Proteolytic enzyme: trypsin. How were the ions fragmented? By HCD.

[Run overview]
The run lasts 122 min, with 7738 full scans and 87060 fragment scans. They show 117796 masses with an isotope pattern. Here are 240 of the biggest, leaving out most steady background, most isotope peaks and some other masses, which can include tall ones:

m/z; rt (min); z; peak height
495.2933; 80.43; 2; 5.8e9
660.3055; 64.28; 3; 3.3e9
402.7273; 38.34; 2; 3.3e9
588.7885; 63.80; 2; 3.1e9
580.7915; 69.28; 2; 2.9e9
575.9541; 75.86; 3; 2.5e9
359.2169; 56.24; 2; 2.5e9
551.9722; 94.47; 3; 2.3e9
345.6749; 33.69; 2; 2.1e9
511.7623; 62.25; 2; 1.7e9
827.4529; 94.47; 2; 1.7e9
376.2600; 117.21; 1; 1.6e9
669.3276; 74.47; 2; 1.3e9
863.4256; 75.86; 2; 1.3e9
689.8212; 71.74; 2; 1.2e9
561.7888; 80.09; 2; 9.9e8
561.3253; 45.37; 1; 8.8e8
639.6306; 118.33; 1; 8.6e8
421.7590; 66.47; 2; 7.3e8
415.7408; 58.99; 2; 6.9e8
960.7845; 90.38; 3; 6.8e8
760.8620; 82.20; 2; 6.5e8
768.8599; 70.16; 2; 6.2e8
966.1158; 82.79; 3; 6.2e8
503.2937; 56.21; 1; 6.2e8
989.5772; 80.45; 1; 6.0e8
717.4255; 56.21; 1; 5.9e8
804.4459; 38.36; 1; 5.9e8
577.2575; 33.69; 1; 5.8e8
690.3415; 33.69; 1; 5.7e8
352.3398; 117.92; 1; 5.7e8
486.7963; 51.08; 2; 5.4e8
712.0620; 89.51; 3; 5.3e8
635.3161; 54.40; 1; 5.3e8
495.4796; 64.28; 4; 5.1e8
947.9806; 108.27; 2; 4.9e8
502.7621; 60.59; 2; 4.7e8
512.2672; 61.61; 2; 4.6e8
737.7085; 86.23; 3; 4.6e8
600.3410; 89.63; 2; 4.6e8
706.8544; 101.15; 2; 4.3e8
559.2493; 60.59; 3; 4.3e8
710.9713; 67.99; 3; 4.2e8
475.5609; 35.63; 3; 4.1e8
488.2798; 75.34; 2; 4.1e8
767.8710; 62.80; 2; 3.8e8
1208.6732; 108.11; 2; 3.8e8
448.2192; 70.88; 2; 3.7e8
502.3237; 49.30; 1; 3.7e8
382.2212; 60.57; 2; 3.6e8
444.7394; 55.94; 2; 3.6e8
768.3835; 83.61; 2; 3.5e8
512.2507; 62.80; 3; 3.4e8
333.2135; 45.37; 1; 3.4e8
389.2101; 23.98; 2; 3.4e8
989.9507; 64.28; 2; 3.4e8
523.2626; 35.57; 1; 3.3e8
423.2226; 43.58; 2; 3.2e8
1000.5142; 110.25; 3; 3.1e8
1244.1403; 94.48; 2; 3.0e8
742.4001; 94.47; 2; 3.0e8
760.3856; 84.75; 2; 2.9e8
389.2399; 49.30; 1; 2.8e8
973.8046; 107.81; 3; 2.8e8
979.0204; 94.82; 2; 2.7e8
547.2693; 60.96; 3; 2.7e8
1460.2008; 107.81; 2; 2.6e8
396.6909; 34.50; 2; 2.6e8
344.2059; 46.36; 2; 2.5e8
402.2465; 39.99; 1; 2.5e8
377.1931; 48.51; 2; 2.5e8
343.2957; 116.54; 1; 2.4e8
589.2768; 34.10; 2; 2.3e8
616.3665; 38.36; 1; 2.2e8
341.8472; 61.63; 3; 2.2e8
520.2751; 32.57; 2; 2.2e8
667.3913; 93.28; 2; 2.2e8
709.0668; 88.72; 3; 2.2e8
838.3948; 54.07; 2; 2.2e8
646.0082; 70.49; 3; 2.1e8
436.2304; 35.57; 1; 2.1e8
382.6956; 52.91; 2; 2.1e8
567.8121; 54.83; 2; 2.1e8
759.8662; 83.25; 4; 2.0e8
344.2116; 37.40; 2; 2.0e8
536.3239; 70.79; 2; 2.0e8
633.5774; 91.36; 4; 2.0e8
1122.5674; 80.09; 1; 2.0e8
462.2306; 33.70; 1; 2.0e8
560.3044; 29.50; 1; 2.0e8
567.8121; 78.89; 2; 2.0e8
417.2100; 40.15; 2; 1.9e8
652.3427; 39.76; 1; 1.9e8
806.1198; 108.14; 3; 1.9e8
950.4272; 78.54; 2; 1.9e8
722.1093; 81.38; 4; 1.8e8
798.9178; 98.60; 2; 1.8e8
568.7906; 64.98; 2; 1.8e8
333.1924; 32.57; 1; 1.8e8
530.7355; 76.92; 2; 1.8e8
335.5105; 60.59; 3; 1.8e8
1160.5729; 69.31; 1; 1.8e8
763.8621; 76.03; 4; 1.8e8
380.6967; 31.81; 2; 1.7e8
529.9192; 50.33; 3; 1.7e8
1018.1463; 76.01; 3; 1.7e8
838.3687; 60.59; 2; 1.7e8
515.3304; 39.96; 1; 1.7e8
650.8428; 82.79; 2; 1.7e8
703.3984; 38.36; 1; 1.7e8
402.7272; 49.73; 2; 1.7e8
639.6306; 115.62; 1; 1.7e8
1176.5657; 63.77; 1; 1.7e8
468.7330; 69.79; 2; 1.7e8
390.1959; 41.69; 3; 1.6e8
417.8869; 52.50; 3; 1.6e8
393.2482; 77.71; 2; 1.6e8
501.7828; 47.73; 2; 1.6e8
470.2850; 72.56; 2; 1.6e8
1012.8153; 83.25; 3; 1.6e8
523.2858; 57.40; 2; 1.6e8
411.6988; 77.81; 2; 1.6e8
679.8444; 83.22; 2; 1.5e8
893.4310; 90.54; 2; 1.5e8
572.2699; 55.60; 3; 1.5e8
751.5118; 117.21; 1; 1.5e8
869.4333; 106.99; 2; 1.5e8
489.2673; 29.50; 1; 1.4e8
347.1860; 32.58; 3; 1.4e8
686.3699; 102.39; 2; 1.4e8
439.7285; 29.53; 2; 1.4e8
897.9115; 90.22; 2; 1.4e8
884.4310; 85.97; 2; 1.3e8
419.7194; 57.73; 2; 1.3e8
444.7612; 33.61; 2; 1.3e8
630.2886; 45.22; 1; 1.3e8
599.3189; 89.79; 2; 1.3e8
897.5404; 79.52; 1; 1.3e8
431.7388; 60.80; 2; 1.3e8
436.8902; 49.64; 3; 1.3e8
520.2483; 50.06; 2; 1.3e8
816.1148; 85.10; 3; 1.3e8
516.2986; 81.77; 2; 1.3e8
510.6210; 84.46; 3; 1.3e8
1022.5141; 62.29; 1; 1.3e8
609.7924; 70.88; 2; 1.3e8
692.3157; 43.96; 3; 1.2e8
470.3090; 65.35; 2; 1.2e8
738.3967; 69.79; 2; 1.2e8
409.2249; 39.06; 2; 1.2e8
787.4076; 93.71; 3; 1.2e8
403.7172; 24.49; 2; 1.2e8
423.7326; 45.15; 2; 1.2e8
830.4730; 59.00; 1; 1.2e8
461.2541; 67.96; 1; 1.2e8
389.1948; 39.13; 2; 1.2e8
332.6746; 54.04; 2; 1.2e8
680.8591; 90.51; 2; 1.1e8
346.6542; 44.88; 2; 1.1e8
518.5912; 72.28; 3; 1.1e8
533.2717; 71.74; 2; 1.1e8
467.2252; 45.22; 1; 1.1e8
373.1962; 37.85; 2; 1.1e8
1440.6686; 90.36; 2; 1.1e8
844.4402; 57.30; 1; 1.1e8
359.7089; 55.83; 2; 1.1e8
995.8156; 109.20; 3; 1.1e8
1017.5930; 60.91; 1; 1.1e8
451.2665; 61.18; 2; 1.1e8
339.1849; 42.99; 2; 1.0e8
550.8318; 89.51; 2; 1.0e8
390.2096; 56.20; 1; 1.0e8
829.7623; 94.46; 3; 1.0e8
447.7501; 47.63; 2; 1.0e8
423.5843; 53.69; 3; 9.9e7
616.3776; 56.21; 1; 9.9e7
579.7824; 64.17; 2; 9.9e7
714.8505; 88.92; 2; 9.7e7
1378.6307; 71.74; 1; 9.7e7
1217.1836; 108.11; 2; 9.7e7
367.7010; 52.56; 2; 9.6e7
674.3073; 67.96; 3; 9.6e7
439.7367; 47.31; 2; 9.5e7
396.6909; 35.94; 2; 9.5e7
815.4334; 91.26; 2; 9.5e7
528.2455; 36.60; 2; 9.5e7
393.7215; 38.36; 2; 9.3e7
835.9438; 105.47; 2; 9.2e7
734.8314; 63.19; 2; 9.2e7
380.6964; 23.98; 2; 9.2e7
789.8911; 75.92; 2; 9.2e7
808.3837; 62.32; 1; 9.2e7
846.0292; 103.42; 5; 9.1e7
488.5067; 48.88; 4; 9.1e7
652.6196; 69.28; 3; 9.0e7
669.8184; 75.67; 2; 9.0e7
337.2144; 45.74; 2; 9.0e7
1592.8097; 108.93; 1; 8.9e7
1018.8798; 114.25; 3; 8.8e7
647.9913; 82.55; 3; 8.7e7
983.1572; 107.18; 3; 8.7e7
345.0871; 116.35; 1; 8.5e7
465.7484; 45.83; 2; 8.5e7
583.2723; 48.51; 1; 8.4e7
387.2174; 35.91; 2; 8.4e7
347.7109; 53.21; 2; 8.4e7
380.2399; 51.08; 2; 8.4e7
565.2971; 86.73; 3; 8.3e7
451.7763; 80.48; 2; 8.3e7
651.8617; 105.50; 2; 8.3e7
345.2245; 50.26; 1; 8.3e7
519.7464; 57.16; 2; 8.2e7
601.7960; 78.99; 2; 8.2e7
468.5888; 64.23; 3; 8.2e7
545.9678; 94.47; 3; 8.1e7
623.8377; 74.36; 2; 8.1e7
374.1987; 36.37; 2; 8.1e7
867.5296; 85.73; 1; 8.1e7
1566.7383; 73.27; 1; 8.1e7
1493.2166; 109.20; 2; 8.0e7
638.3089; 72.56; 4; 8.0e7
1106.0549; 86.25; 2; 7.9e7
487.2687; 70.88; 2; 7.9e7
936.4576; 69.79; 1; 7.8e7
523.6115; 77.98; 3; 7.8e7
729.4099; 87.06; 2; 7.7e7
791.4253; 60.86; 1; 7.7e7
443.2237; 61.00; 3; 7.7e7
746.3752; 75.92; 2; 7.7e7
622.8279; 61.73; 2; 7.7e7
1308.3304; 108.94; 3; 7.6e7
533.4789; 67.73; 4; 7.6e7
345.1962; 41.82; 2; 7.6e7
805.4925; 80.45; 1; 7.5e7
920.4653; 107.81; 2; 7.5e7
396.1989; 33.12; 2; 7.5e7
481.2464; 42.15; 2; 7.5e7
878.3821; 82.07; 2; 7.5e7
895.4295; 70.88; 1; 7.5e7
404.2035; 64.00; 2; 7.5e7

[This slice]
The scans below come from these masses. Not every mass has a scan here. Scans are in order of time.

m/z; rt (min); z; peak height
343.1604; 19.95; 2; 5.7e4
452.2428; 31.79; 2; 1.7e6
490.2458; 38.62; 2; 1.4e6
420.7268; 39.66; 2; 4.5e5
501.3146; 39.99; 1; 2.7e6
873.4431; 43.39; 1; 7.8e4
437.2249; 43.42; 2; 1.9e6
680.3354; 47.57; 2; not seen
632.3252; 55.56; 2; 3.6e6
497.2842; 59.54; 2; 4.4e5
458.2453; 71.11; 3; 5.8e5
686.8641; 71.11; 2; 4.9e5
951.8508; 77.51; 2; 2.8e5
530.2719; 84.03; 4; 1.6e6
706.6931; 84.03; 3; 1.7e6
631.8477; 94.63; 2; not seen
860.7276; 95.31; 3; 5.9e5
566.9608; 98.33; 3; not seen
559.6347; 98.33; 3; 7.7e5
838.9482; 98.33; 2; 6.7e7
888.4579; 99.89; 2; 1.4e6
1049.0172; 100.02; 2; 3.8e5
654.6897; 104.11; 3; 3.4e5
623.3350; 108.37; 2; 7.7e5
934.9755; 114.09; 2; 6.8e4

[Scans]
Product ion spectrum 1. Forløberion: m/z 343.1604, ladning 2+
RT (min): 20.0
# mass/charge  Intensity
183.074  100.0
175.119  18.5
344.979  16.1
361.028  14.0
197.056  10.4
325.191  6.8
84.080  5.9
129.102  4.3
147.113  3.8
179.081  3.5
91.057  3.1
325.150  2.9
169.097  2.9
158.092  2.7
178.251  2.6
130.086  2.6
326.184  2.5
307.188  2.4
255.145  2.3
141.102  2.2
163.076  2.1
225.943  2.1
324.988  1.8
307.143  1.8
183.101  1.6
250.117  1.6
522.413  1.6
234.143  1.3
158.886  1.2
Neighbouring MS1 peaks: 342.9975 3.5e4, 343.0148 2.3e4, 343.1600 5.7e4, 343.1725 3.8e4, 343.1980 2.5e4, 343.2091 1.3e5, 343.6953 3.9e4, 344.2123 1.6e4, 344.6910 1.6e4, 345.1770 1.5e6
Explained peaks: no assignments
Candidate: no confident match

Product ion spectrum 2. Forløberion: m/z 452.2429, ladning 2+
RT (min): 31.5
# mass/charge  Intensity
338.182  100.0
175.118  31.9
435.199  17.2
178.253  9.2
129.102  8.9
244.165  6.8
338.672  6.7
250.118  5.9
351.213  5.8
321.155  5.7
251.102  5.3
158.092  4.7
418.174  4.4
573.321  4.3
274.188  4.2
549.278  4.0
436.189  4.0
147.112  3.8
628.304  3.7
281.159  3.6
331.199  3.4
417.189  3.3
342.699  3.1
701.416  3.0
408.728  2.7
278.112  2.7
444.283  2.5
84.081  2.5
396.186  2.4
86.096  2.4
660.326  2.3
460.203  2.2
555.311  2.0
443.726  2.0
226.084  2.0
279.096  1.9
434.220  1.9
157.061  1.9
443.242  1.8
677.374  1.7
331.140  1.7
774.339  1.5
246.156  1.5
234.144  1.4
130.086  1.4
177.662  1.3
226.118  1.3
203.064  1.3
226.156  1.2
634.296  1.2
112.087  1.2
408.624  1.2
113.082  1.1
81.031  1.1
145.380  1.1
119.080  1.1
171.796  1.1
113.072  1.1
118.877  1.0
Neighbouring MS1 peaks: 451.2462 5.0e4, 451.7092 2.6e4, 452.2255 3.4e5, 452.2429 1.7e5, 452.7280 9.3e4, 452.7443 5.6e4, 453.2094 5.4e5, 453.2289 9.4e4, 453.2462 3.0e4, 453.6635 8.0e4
Explained peaks: 84.081 K-NH3 immonium | 86.096 L/I immonium | 129.102 y1-H2O+ | 130.086 y1-NH3+ | 147.112 y1+ | 203.064 b2+ | 226.156 y2-H2O+ | 244.165 y2+ | 331.199 y3+ | 342.699 y6-NH3++ | 351.213 y6++ | 408.728 y7++ | 443.242 prec-H2O++ | 443.726 prec-NH3++ | 444.283 y4+ | 460.203 b4+ | 555.311 y5-H2O+ | 573.321 y5+ | 660.326 b6+ | 701.416 y6+
Candidate: SDKEISPK
Confidence: 0.99

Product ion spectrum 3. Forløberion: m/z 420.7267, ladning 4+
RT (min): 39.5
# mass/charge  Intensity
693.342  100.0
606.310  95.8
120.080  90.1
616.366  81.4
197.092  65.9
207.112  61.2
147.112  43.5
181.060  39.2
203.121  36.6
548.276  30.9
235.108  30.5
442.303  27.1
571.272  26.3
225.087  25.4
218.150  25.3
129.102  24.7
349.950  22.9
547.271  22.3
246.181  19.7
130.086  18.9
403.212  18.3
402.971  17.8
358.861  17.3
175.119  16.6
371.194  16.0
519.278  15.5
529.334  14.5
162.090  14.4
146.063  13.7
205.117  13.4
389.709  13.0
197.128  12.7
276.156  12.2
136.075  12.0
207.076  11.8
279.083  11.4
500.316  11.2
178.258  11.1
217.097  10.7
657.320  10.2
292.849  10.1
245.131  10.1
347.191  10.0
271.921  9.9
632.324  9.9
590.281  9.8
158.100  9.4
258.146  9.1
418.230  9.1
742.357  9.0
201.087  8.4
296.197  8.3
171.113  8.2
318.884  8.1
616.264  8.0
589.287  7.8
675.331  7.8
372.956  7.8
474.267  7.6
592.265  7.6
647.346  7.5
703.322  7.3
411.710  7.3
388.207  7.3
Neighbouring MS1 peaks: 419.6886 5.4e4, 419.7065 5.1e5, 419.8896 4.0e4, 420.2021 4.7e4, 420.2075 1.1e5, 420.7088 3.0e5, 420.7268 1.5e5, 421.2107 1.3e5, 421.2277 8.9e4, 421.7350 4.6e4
Explained peaks: no assignments
Candidate: unknown

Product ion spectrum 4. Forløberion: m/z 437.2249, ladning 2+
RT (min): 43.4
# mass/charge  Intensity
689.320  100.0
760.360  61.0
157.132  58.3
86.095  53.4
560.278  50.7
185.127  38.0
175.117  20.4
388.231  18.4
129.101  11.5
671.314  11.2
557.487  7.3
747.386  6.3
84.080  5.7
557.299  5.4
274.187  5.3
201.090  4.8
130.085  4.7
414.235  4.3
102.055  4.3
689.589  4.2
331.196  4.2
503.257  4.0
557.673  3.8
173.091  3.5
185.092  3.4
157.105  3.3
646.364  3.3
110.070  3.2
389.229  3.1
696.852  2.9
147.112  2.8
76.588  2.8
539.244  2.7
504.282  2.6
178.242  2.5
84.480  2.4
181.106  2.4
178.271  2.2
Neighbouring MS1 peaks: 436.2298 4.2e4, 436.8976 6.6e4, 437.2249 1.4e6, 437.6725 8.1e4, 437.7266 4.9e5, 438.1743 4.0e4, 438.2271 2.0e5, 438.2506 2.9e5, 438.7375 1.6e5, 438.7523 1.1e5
Explained peaks: 86.095 L/I immonium | 102.055 E immonium | 157.132 a2+ | 175.117 y1+ | 185.127 b2+ | 274.187 y2+ | 388.231 y3+ | 503.257 y4+ | 560.278 y5+ | 671.314 y6-H2O+ | 689.320 y6+ | 760.360 y7+
Candidate: LAEGDNVR
Confidence: 0.99

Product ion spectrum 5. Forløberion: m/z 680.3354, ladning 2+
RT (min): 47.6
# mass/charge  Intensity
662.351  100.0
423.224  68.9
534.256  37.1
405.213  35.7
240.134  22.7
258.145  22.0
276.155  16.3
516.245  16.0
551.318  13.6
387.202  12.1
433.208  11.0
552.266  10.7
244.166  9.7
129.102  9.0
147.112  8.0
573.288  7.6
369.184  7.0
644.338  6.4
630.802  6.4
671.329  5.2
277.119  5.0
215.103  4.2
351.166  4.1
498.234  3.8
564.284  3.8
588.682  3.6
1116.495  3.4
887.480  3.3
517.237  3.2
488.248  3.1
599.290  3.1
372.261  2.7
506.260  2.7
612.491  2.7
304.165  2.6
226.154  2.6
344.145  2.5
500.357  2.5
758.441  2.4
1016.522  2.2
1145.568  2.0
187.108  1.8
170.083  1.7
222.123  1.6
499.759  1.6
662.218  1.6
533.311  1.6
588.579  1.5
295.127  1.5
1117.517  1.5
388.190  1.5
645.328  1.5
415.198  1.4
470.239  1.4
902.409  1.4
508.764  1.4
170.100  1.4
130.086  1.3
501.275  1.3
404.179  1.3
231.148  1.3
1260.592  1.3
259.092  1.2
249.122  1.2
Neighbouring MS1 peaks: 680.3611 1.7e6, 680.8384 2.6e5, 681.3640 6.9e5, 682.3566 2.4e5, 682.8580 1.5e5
Explained peaks: 129.102 y1-H2O+ | 130.086 y1-NH3+ | 147.112 y1+ | 187.108 a2+ | 215.103 b2+ | 226.154 y2-H2O+ | 244.166 y2+ | 344.145 b3+ | 372.261 y3+ | 499.759 y8-H2O++ | 500.357 y4+ | 508.764 y8++ | 564.284 y9-H2O++ | 573.288 y9++ | 630.802 y10++ | 671.329 prec-H2O++ | 758.441 y6+ | 887.480 y7+ | 1016.522 y8+ | 1116.495 b9+ | 1145.568 y9+ | 1260.592 y10+
Candidate: VDEEEEEKKPK
Confidence: 0.90

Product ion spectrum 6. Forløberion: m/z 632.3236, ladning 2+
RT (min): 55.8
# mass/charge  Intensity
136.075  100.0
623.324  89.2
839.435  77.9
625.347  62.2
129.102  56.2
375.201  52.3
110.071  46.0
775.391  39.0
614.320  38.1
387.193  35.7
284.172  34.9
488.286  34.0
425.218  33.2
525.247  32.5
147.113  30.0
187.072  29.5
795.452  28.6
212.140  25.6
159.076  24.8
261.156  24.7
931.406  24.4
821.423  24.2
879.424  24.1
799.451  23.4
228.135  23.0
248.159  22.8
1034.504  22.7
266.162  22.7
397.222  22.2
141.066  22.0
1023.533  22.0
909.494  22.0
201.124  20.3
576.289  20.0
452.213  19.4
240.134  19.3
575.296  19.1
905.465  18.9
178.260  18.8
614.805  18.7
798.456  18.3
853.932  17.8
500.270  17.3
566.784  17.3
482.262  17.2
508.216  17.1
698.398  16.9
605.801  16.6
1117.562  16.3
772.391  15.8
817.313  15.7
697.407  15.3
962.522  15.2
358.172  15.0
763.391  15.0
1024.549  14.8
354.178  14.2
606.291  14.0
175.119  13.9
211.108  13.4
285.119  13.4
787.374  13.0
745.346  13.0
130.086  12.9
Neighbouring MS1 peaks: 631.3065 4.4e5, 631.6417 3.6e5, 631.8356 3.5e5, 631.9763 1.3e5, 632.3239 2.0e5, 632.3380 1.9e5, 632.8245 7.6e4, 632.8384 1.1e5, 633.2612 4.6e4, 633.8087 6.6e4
Explained peaks: no assignments
Candidate: no confident match

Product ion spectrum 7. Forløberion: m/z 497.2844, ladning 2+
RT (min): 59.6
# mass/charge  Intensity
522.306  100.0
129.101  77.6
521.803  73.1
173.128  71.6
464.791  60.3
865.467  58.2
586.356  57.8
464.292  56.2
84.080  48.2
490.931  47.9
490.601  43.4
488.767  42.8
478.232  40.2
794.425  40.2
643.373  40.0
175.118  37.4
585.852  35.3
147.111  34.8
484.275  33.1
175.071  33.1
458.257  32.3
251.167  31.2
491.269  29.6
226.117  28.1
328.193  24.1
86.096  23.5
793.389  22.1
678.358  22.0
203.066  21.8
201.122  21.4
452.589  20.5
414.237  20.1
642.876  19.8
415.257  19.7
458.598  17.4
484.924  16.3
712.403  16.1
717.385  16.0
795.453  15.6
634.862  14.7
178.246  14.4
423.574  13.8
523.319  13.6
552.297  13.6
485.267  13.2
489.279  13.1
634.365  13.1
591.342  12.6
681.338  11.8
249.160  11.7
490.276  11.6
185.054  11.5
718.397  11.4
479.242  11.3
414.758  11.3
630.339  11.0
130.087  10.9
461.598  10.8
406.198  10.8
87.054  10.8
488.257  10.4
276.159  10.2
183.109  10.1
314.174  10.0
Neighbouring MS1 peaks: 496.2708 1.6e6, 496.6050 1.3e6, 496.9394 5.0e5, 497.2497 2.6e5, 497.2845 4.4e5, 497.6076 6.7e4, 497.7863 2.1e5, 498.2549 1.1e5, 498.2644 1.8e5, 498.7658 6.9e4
Explained peaks: 84.080 K-NH3 immonium | 86.096 L/I immonium | 129.101 y1-H2O+ | 130.087 y1-NH3+ | 147.111 y1+ | 183.109 b2-NH3+ | 276.159 y2+ | 488.767 prec-NH3++ | 552.297 y4+ | 681.338 y5+ | 718.397 b6+ | 794.425 y6+ | 865.467 y7+
Candidate: KALEYLEK
Confidence: 0.90

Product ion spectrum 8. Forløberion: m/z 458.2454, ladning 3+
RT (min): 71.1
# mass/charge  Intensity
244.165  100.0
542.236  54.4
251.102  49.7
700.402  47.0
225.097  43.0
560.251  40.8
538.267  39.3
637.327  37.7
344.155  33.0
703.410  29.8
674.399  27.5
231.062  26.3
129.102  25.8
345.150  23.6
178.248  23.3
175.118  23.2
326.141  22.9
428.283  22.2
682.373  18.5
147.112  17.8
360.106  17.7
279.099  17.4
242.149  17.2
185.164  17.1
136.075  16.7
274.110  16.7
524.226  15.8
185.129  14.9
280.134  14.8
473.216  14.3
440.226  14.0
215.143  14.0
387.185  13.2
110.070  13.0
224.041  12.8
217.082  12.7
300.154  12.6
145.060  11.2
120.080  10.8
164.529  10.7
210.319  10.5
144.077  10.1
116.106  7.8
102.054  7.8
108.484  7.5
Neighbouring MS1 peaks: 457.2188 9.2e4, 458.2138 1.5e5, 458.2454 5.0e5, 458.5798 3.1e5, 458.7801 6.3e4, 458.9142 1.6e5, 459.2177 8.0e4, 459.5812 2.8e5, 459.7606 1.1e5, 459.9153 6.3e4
Explained peaks: 110.070 H immonium | 120.080 F immonium | 129.102 y1-H2O+ | 147.112 y1+ | 225.097 b2+ | 244.165 y2+ | 326.141 b3+ | 344.155 internal GSQA | 428.283 y4+ | 473.216 b4+ | 542.236 b5-H2O+ | 560.251 b5+ | 700.402 y7+
Candidate: SHTFSIGSQALPK
Confidence: 0.99

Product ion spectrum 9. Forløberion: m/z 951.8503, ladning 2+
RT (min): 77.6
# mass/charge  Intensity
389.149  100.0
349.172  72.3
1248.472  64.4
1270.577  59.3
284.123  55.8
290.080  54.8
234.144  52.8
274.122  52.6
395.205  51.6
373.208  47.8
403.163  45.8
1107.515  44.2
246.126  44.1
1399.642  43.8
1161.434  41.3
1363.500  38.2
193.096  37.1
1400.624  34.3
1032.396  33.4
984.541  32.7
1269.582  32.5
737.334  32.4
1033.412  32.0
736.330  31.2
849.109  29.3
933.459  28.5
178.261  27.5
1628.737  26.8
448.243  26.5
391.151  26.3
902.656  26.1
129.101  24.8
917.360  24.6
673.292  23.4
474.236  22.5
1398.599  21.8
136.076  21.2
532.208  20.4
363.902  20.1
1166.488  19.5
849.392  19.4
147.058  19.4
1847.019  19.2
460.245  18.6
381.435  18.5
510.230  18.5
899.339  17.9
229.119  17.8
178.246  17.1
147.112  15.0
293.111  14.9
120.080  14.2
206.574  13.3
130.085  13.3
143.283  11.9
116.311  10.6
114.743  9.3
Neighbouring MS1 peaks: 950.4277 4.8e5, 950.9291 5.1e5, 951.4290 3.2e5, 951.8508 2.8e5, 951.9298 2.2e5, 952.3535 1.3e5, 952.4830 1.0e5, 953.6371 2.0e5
Explained peaks: 120.080 F immonium | 136.076 Y immonium | 193.096 a2+ | 395.205 y3+ | 510.230 y4+ | 673.292 y5+ | 899.339 y7-H2O+ | 917.360 y7+ | 1032.396 y8+ | 1161.434 y9+ | 1248.472 y10+ | 1363.500 y11+
Candidate: GYGDFDSEDEDYDYGR
Confidence: 0.99

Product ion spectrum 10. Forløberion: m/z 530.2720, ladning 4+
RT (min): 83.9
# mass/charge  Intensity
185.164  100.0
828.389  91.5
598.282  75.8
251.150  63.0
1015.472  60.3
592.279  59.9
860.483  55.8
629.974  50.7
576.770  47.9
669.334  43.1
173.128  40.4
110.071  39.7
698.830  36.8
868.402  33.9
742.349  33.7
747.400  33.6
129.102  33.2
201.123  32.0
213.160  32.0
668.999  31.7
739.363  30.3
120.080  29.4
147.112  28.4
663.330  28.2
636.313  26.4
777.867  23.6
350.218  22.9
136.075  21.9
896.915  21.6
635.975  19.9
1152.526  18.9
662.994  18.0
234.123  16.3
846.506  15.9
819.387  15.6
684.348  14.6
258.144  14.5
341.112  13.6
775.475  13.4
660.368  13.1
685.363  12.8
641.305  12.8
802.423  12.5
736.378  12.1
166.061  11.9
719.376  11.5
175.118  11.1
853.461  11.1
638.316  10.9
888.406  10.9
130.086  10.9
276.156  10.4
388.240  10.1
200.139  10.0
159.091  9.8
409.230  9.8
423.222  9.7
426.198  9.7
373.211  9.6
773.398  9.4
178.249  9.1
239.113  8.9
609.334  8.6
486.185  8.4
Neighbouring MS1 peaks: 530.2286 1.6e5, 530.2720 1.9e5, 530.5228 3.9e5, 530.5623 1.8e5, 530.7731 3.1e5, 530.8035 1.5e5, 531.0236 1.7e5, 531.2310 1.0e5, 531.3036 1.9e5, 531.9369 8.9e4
Explained peaks: 110.071 H immonium | 120.080 F immonium | 129.102 y1-H2O+ | 130.086 y1-NH3+ | 147.112 y1+ | 185.164 a2+ | 213.160 b2+ | 239.113 internal HT | 251.150 internal LH | 258.144 y2-H2O+ | 276.156 y2+ | 350.218 internal VLH | 423.222 y3+ | 576.770 y9++ | 598.282 y15+++ | 635.975 y16+++ | 636.313 y16+++ 13C | 638.316 y5+ | 641.305 y10-H2O++ | 668.999 y17+++ | 669.334 y17+++ 13C | 698.830 y11++ | 739.363 y6+ | 742.349 y12++ | 777.867 y13++ | 819.387 y14-H2O++ | 828.389 y14++ | 868.402 y7+ | 888.406 y15-NH3++ | 896.915 y15++ | 1015.472 y8+ | 1152.526 y9+
Candidate: IVLHTASPFHFETTNFEK
Confidence: 0.99

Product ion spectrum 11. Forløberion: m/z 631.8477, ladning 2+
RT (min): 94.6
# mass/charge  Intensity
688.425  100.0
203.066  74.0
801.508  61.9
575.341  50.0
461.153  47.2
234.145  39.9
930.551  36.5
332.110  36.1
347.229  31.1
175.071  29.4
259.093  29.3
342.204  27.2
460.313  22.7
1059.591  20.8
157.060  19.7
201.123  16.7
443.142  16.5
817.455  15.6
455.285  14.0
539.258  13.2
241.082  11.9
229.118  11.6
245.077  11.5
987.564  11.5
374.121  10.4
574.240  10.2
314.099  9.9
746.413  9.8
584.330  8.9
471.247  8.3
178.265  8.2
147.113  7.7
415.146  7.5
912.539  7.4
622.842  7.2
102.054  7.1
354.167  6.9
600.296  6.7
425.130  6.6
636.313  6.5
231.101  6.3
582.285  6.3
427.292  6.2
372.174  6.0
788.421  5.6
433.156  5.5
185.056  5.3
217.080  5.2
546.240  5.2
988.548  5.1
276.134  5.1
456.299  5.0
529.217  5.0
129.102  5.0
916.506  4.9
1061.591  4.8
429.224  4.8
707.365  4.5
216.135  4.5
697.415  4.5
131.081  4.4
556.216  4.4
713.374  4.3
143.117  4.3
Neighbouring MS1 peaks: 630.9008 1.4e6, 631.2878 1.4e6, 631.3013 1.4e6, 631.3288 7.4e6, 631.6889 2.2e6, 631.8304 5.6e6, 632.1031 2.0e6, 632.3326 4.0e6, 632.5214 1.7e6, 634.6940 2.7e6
Explained peaks: 102.054 E immonium | 276.134 b2+ | 622.842 prec-H2O++ | 746.413 y6+ | 817.455 y7+ | 987.564 y9+
Candidate: QFAVAFEVVPR
Confidence: 0.90

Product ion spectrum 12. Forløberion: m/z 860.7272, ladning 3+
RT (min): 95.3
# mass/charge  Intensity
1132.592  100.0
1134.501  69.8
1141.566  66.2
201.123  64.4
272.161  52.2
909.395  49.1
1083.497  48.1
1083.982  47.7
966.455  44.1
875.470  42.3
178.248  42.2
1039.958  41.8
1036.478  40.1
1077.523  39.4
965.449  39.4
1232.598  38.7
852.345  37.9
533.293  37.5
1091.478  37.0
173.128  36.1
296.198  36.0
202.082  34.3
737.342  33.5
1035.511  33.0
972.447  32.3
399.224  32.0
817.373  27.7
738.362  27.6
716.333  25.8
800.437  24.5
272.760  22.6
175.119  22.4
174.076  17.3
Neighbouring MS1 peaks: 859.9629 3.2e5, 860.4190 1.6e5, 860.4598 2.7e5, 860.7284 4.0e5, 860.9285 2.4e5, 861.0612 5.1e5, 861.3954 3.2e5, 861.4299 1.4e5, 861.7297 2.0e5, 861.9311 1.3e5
Explained peaks: 173.128 a2+ | 175.119 y1+ | 201.123 b2+ | 296.198 b3-H2O+ | 737.342 y5+ | 965.449 y7+ | 966.455 y7+ 13C | 1036.478 y8+ | 1039.958 y17++
Candidate: LSITSFDQDVDDAHAIDQM[Oxidation]TWR
Confidence: 0.90

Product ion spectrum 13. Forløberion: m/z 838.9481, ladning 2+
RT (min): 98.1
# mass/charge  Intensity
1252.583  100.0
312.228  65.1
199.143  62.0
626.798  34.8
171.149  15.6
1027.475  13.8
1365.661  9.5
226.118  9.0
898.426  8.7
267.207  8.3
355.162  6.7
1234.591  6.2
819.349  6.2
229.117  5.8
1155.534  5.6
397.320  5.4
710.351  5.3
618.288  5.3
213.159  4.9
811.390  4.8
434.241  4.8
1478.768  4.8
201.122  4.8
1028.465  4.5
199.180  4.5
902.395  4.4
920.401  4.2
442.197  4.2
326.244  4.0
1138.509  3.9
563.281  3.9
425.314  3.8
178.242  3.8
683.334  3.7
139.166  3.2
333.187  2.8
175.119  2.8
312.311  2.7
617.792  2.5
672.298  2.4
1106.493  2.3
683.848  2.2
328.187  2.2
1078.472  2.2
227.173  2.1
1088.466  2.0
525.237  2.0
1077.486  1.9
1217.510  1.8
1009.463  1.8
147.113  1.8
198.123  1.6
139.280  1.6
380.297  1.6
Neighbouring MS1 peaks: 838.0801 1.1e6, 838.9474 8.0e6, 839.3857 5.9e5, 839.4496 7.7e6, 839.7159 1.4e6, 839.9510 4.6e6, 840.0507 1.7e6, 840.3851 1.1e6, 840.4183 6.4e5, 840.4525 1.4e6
Explained peaks: 147.113 y1+ | 171.149 a2+ | 198.123 internal PQ-CO | 199.143 b2+ | 213.159 internal VL | 226.118 internal PQ | 312.228 b3+ | 326.244 internal VLL | 333.187 y2+ | 355.162 internal PQE | 397.320 a4+ | 425.314 b4+ | 434.241 y3+ | 563.281 y4+ | 617.792 y10-H2O++ | 618.288 y10-NH3++ | 626.798 y10++ | 683.334 y11++ | 710.351 y5+ | 811.390 y6+ | 898.426 y7+ | 1009.463 y8-H2O+ | 1027.475 y8+ | 1138.509 y9-NH3+ | 1155.534 y9+ | 1234.591 y10-H2O+ | 1252.583 y10+ | 1365.661 y11+ | 1478.768 y12+
Candidate: VVLLPQESTFETWK
Confidence: 0.99

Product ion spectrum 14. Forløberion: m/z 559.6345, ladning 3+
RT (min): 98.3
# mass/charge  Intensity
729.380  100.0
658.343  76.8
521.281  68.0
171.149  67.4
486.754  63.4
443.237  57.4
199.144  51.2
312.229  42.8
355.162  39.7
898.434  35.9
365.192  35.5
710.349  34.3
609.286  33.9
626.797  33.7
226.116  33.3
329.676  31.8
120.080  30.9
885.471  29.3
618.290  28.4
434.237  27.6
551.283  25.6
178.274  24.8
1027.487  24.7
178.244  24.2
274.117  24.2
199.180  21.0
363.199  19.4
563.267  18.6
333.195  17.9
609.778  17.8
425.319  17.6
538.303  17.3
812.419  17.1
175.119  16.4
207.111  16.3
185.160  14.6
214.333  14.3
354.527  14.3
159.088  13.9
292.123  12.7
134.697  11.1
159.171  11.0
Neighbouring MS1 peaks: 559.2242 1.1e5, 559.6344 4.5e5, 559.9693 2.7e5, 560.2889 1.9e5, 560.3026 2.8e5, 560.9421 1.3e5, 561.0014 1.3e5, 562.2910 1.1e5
The same neutral mass as scan 13, in a different charge state and at about the same time. Shared peaks include scan 13's b3+, b4+, y2+, y3+, y5+, y7+, y8+ and y10++.
Explained peaks: 120.080 F immonium | 171.149 a2+ | 199.144 b2+ | 312.229 b3+ | 333.195 y2+ | 355.162 internal PQE | 425.319 b4+ | 434.237 y3+ | 618.290 y10-NH3++ | 626.797 y10++ | 710.349 y5+ | 898.434 y7+ | 1027.487 y8+
Candidate: VVLLPQESTFETWK
Confidence: 0.99

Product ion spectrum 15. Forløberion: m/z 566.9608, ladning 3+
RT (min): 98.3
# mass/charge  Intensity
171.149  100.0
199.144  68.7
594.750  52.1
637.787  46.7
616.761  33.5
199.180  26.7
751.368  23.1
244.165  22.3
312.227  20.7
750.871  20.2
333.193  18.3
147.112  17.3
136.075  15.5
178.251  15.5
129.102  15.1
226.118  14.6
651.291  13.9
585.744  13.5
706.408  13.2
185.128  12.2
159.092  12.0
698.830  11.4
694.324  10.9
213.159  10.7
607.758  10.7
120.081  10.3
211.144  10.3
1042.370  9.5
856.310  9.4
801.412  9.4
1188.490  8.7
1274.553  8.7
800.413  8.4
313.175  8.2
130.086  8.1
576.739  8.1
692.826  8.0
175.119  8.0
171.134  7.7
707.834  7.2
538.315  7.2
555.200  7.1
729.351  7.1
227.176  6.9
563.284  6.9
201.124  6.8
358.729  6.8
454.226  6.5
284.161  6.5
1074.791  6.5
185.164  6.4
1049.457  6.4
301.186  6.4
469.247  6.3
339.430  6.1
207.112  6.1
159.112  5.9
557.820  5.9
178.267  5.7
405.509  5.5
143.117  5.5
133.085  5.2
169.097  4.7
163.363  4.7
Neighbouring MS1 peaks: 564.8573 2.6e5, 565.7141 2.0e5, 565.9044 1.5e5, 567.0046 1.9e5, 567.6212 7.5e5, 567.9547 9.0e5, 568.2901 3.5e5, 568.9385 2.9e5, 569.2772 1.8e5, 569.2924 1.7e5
Compared with scan 14, this peptide measures about 21.98 Da heavier. The peaks in common include scan 14's b2+, b3+ and y2+. Shifted by that mass, divided by the ion's charge: scan 14's y8+ to 1049.457, y10++ to 637.787.
Explained peaks: 120.081 F immonium | 129.102 y1-H2O+ | 130.086 y1-NH3+ | 147.112 y1+ | 159.092 W immonium | 171.149 a2+ | 185.164 internal VL-CO | 199.144 b2+ | 199.180 internal LL-CO | 211.144 internal LP | 213.159 internal VL | 226.118 internal PQ | 227.176 internal LL | 312.227 b3+ | 333.193 y2+ | 563.284 y4+ | 637.787 y10++ | 694.324 y11++ | 750.871 y12++ | 751.368 y12++ 13C | 800.413 y13++ | 1049.457 y8+ | 1274.553 y10+
Candidate: VVLLPQESTFETWK with a sodium ion in place of a proton (+21.982 Da); the site is not settled
Confidence: 0.90

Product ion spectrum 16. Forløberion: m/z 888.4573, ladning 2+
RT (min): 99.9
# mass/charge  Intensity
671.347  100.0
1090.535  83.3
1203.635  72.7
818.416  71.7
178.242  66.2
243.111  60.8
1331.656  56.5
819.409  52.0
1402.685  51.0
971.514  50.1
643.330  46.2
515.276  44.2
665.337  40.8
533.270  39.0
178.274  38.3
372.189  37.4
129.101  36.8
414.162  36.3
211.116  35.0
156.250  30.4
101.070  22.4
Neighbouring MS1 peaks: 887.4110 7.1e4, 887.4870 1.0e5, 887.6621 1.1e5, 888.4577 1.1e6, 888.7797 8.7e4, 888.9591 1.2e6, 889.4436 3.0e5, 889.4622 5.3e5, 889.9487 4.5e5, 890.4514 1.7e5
Explained peaks: 101.070 Q immonium | 372.189 b3+ | 671.347 b5+ | 818.416 b6+ | 1090.535 b9+ | 1203.635 b10+ | 1331.656 b11+ | 1402.685 b12+
Candidate: KQDWIFSGQLQANGAL
Confidence: 0.90

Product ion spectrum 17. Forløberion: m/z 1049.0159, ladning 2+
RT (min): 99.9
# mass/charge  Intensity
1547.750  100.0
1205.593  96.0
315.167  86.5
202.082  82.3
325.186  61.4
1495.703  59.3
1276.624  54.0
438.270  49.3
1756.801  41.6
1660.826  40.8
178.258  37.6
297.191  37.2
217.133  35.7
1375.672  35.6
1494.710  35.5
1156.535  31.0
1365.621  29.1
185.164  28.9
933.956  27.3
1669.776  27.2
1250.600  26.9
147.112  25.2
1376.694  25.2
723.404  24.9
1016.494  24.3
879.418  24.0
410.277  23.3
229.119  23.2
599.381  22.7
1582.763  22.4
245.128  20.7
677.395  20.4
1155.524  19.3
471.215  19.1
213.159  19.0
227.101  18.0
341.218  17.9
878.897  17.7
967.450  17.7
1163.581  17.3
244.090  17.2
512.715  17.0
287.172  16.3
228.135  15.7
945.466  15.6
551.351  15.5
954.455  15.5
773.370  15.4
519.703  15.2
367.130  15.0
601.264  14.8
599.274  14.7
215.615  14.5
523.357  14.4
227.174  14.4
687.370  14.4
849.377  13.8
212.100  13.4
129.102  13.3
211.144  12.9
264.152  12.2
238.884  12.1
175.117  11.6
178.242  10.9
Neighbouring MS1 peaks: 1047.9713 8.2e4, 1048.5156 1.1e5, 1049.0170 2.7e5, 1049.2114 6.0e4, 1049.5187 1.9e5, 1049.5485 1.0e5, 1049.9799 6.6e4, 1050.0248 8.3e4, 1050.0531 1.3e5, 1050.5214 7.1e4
Explained peaks: 129.102 y1-H2O+ | 147.112 y1+ | 185.164 a2+ | 213.159 b2+ | 325.186 internal VQP | 341.218 b3+ | 410.277 a4+ | 438.270 b4+ | 687.370 y6+ | 878.897 y15++ | 945.466 y8+ | 1016.494 y9+ | 1163.581 y10+ | 1250.600 y11+ | 1365.621 y12+ | 1494.710 y13-H2O+ | 1495.703 y13-H2O+ 13C | 1756.801 y15+
Candidate: IVQPFFDSFAEEQNANIK
Confidence: 0.99

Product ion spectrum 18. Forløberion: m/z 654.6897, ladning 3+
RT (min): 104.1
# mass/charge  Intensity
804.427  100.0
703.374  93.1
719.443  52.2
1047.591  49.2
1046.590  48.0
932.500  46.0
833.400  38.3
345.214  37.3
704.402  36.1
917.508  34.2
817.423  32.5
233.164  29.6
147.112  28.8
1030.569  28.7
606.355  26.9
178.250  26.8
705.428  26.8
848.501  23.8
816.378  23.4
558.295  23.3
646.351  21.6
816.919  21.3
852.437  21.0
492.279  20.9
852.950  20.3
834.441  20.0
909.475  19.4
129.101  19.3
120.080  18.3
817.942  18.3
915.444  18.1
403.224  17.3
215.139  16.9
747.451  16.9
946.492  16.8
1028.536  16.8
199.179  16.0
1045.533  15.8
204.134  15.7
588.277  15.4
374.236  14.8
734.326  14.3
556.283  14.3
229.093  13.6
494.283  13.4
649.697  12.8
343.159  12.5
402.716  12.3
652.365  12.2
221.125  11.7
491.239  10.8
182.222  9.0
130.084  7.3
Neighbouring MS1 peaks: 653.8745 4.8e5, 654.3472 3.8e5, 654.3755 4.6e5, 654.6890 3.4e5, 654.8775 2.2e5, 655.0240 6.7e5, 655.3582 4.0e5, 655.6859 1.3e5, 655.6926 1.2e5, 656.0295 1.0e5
Explained peaks: 120.080 F immonium | 129.101 y1-H2O+ | 130.084 y1-NH3+ | 147.112 y1+ | 204.134 y2+ | 215.139 internal TL | 221.125 a2+ | 343.159 internal DQV | 374.236 y4+ | 402.716 y9++ | 588.277 b5-H2O+ | 606.355 y13-NH3++ | 646.351 y7+ | 703.374 y8+ | 734.326 b6+ | 804.427 y9+ | 816.378 b7-NH3+ | 833.400 b7+ | 915.444 b8-NH3+ | 917.508 y10+ | 1028.536 b9-NH3+ | 1030.569 y11+
Candidate: FTLEDQVVLITGGSQGLGK
Confidence: 0.99

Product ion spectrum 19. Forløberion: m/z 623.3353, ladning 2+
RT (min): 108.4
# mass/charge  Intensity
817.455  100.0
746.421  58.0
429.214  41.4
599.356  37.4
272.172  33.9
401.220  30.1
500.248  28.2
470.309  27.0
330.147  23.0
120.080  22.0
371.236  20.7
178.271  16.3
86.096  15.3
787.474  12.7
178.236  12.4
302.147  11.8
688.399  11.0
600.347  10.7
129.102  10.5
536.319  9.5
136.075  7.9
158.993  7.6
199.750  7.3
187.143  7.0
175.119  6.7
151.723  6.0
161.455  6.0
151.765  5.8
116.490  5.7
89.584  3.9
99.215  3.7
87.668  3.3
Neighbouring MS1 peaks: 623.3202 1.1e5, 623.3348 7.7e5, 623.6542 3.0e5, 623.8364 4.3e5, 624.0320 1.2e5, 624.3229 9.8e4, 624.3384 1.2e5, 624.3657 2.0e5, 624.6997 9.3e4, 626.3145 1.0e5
Explained peaks: 120.080 F immonium | 175.119 y1+ | 272.172 y2+ | 302.147 a3+ | 330.147 b3+ | 371.236 y3+ | 401.220 a4+ | 429.214 b4+ | 470.309 y4+ | 500.248 b5+ | 599.356 y5+ | 746.421 y6+ | 817.455 y7+
Candidate: [Gln->pyro-Glu]-QFAVAFEVVPR
Confidence: 0.99

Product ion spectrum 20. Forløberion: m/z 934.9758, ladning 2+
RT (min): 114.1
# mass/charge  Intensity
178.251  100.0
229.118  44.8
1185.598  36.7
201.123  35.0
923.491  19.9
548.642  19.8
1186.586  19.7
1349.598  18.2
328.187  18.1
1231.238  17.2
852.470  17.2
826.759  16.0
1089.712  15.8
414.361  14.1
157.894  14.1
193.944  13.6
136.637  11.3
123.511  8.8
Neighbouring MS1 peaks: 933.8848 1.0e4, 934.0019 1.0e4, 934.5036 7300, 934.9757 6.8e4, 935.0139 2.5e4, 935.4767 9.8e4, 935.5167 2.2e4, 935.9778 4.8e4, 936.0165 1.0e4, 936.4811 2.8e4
Explained peaks: 201.123 a2+ | 229.118 b2+ | 328.187 b3+ | 852.470 y7+ | 923.491 y8+ | 1185.598 y10+
Candidate: DIVDQIFDAGYWLVSK
Confidence: 0.90

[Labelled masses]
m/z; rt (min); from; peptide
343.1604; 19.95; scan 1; no label
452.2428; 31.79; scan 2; SDKEISPK
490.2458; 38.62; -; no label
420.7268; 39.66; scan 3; no label
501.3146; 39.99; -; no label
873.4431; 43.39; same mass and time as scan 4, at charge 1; LAEGDNVR
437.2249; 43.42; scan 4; LAEGDNVR
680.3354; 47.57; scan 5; VDEEEEEKKPK
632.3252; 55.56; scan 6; no label
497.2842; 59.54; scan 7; KALEYLEK
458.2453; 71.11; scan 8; SHTFSIGSQALPK
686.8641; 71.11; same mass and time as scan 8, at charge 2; SHTFSIGSQALPK
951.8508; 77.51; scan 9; GYGDFDSEDEDYDYGR
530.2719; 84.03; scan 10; IVLHTASPFHFETTNFEK
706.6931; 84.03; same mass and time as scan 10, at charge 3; IVLHTASPFHFETTNFEK
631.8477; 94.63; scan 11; QFAVAFEVVPR
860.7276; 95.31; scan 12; LSITSFDQDVDDAHAIDQM[Oxidation]TWR
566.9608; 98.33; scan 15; VVLLPQESTFETWK with a sodium ion in place of a proton (+21.982 Da); the site is not settled
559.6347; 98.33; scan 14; VVLLPQESTFETWK
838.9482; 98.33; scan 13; VVLLPQESTFETWK
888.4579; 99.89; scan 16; KQDWIFSGQLQANGAL
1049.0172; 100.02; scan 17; IVQPFFDSFAEEQNANIK
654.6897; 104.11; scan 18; FTLEDQVVLITGGSQGLGK
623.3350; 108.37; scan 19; [Gln->pyro-Glu]-QFAVAFEVVPR
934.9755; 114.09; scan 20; DIVDQIFDAGYWLVSK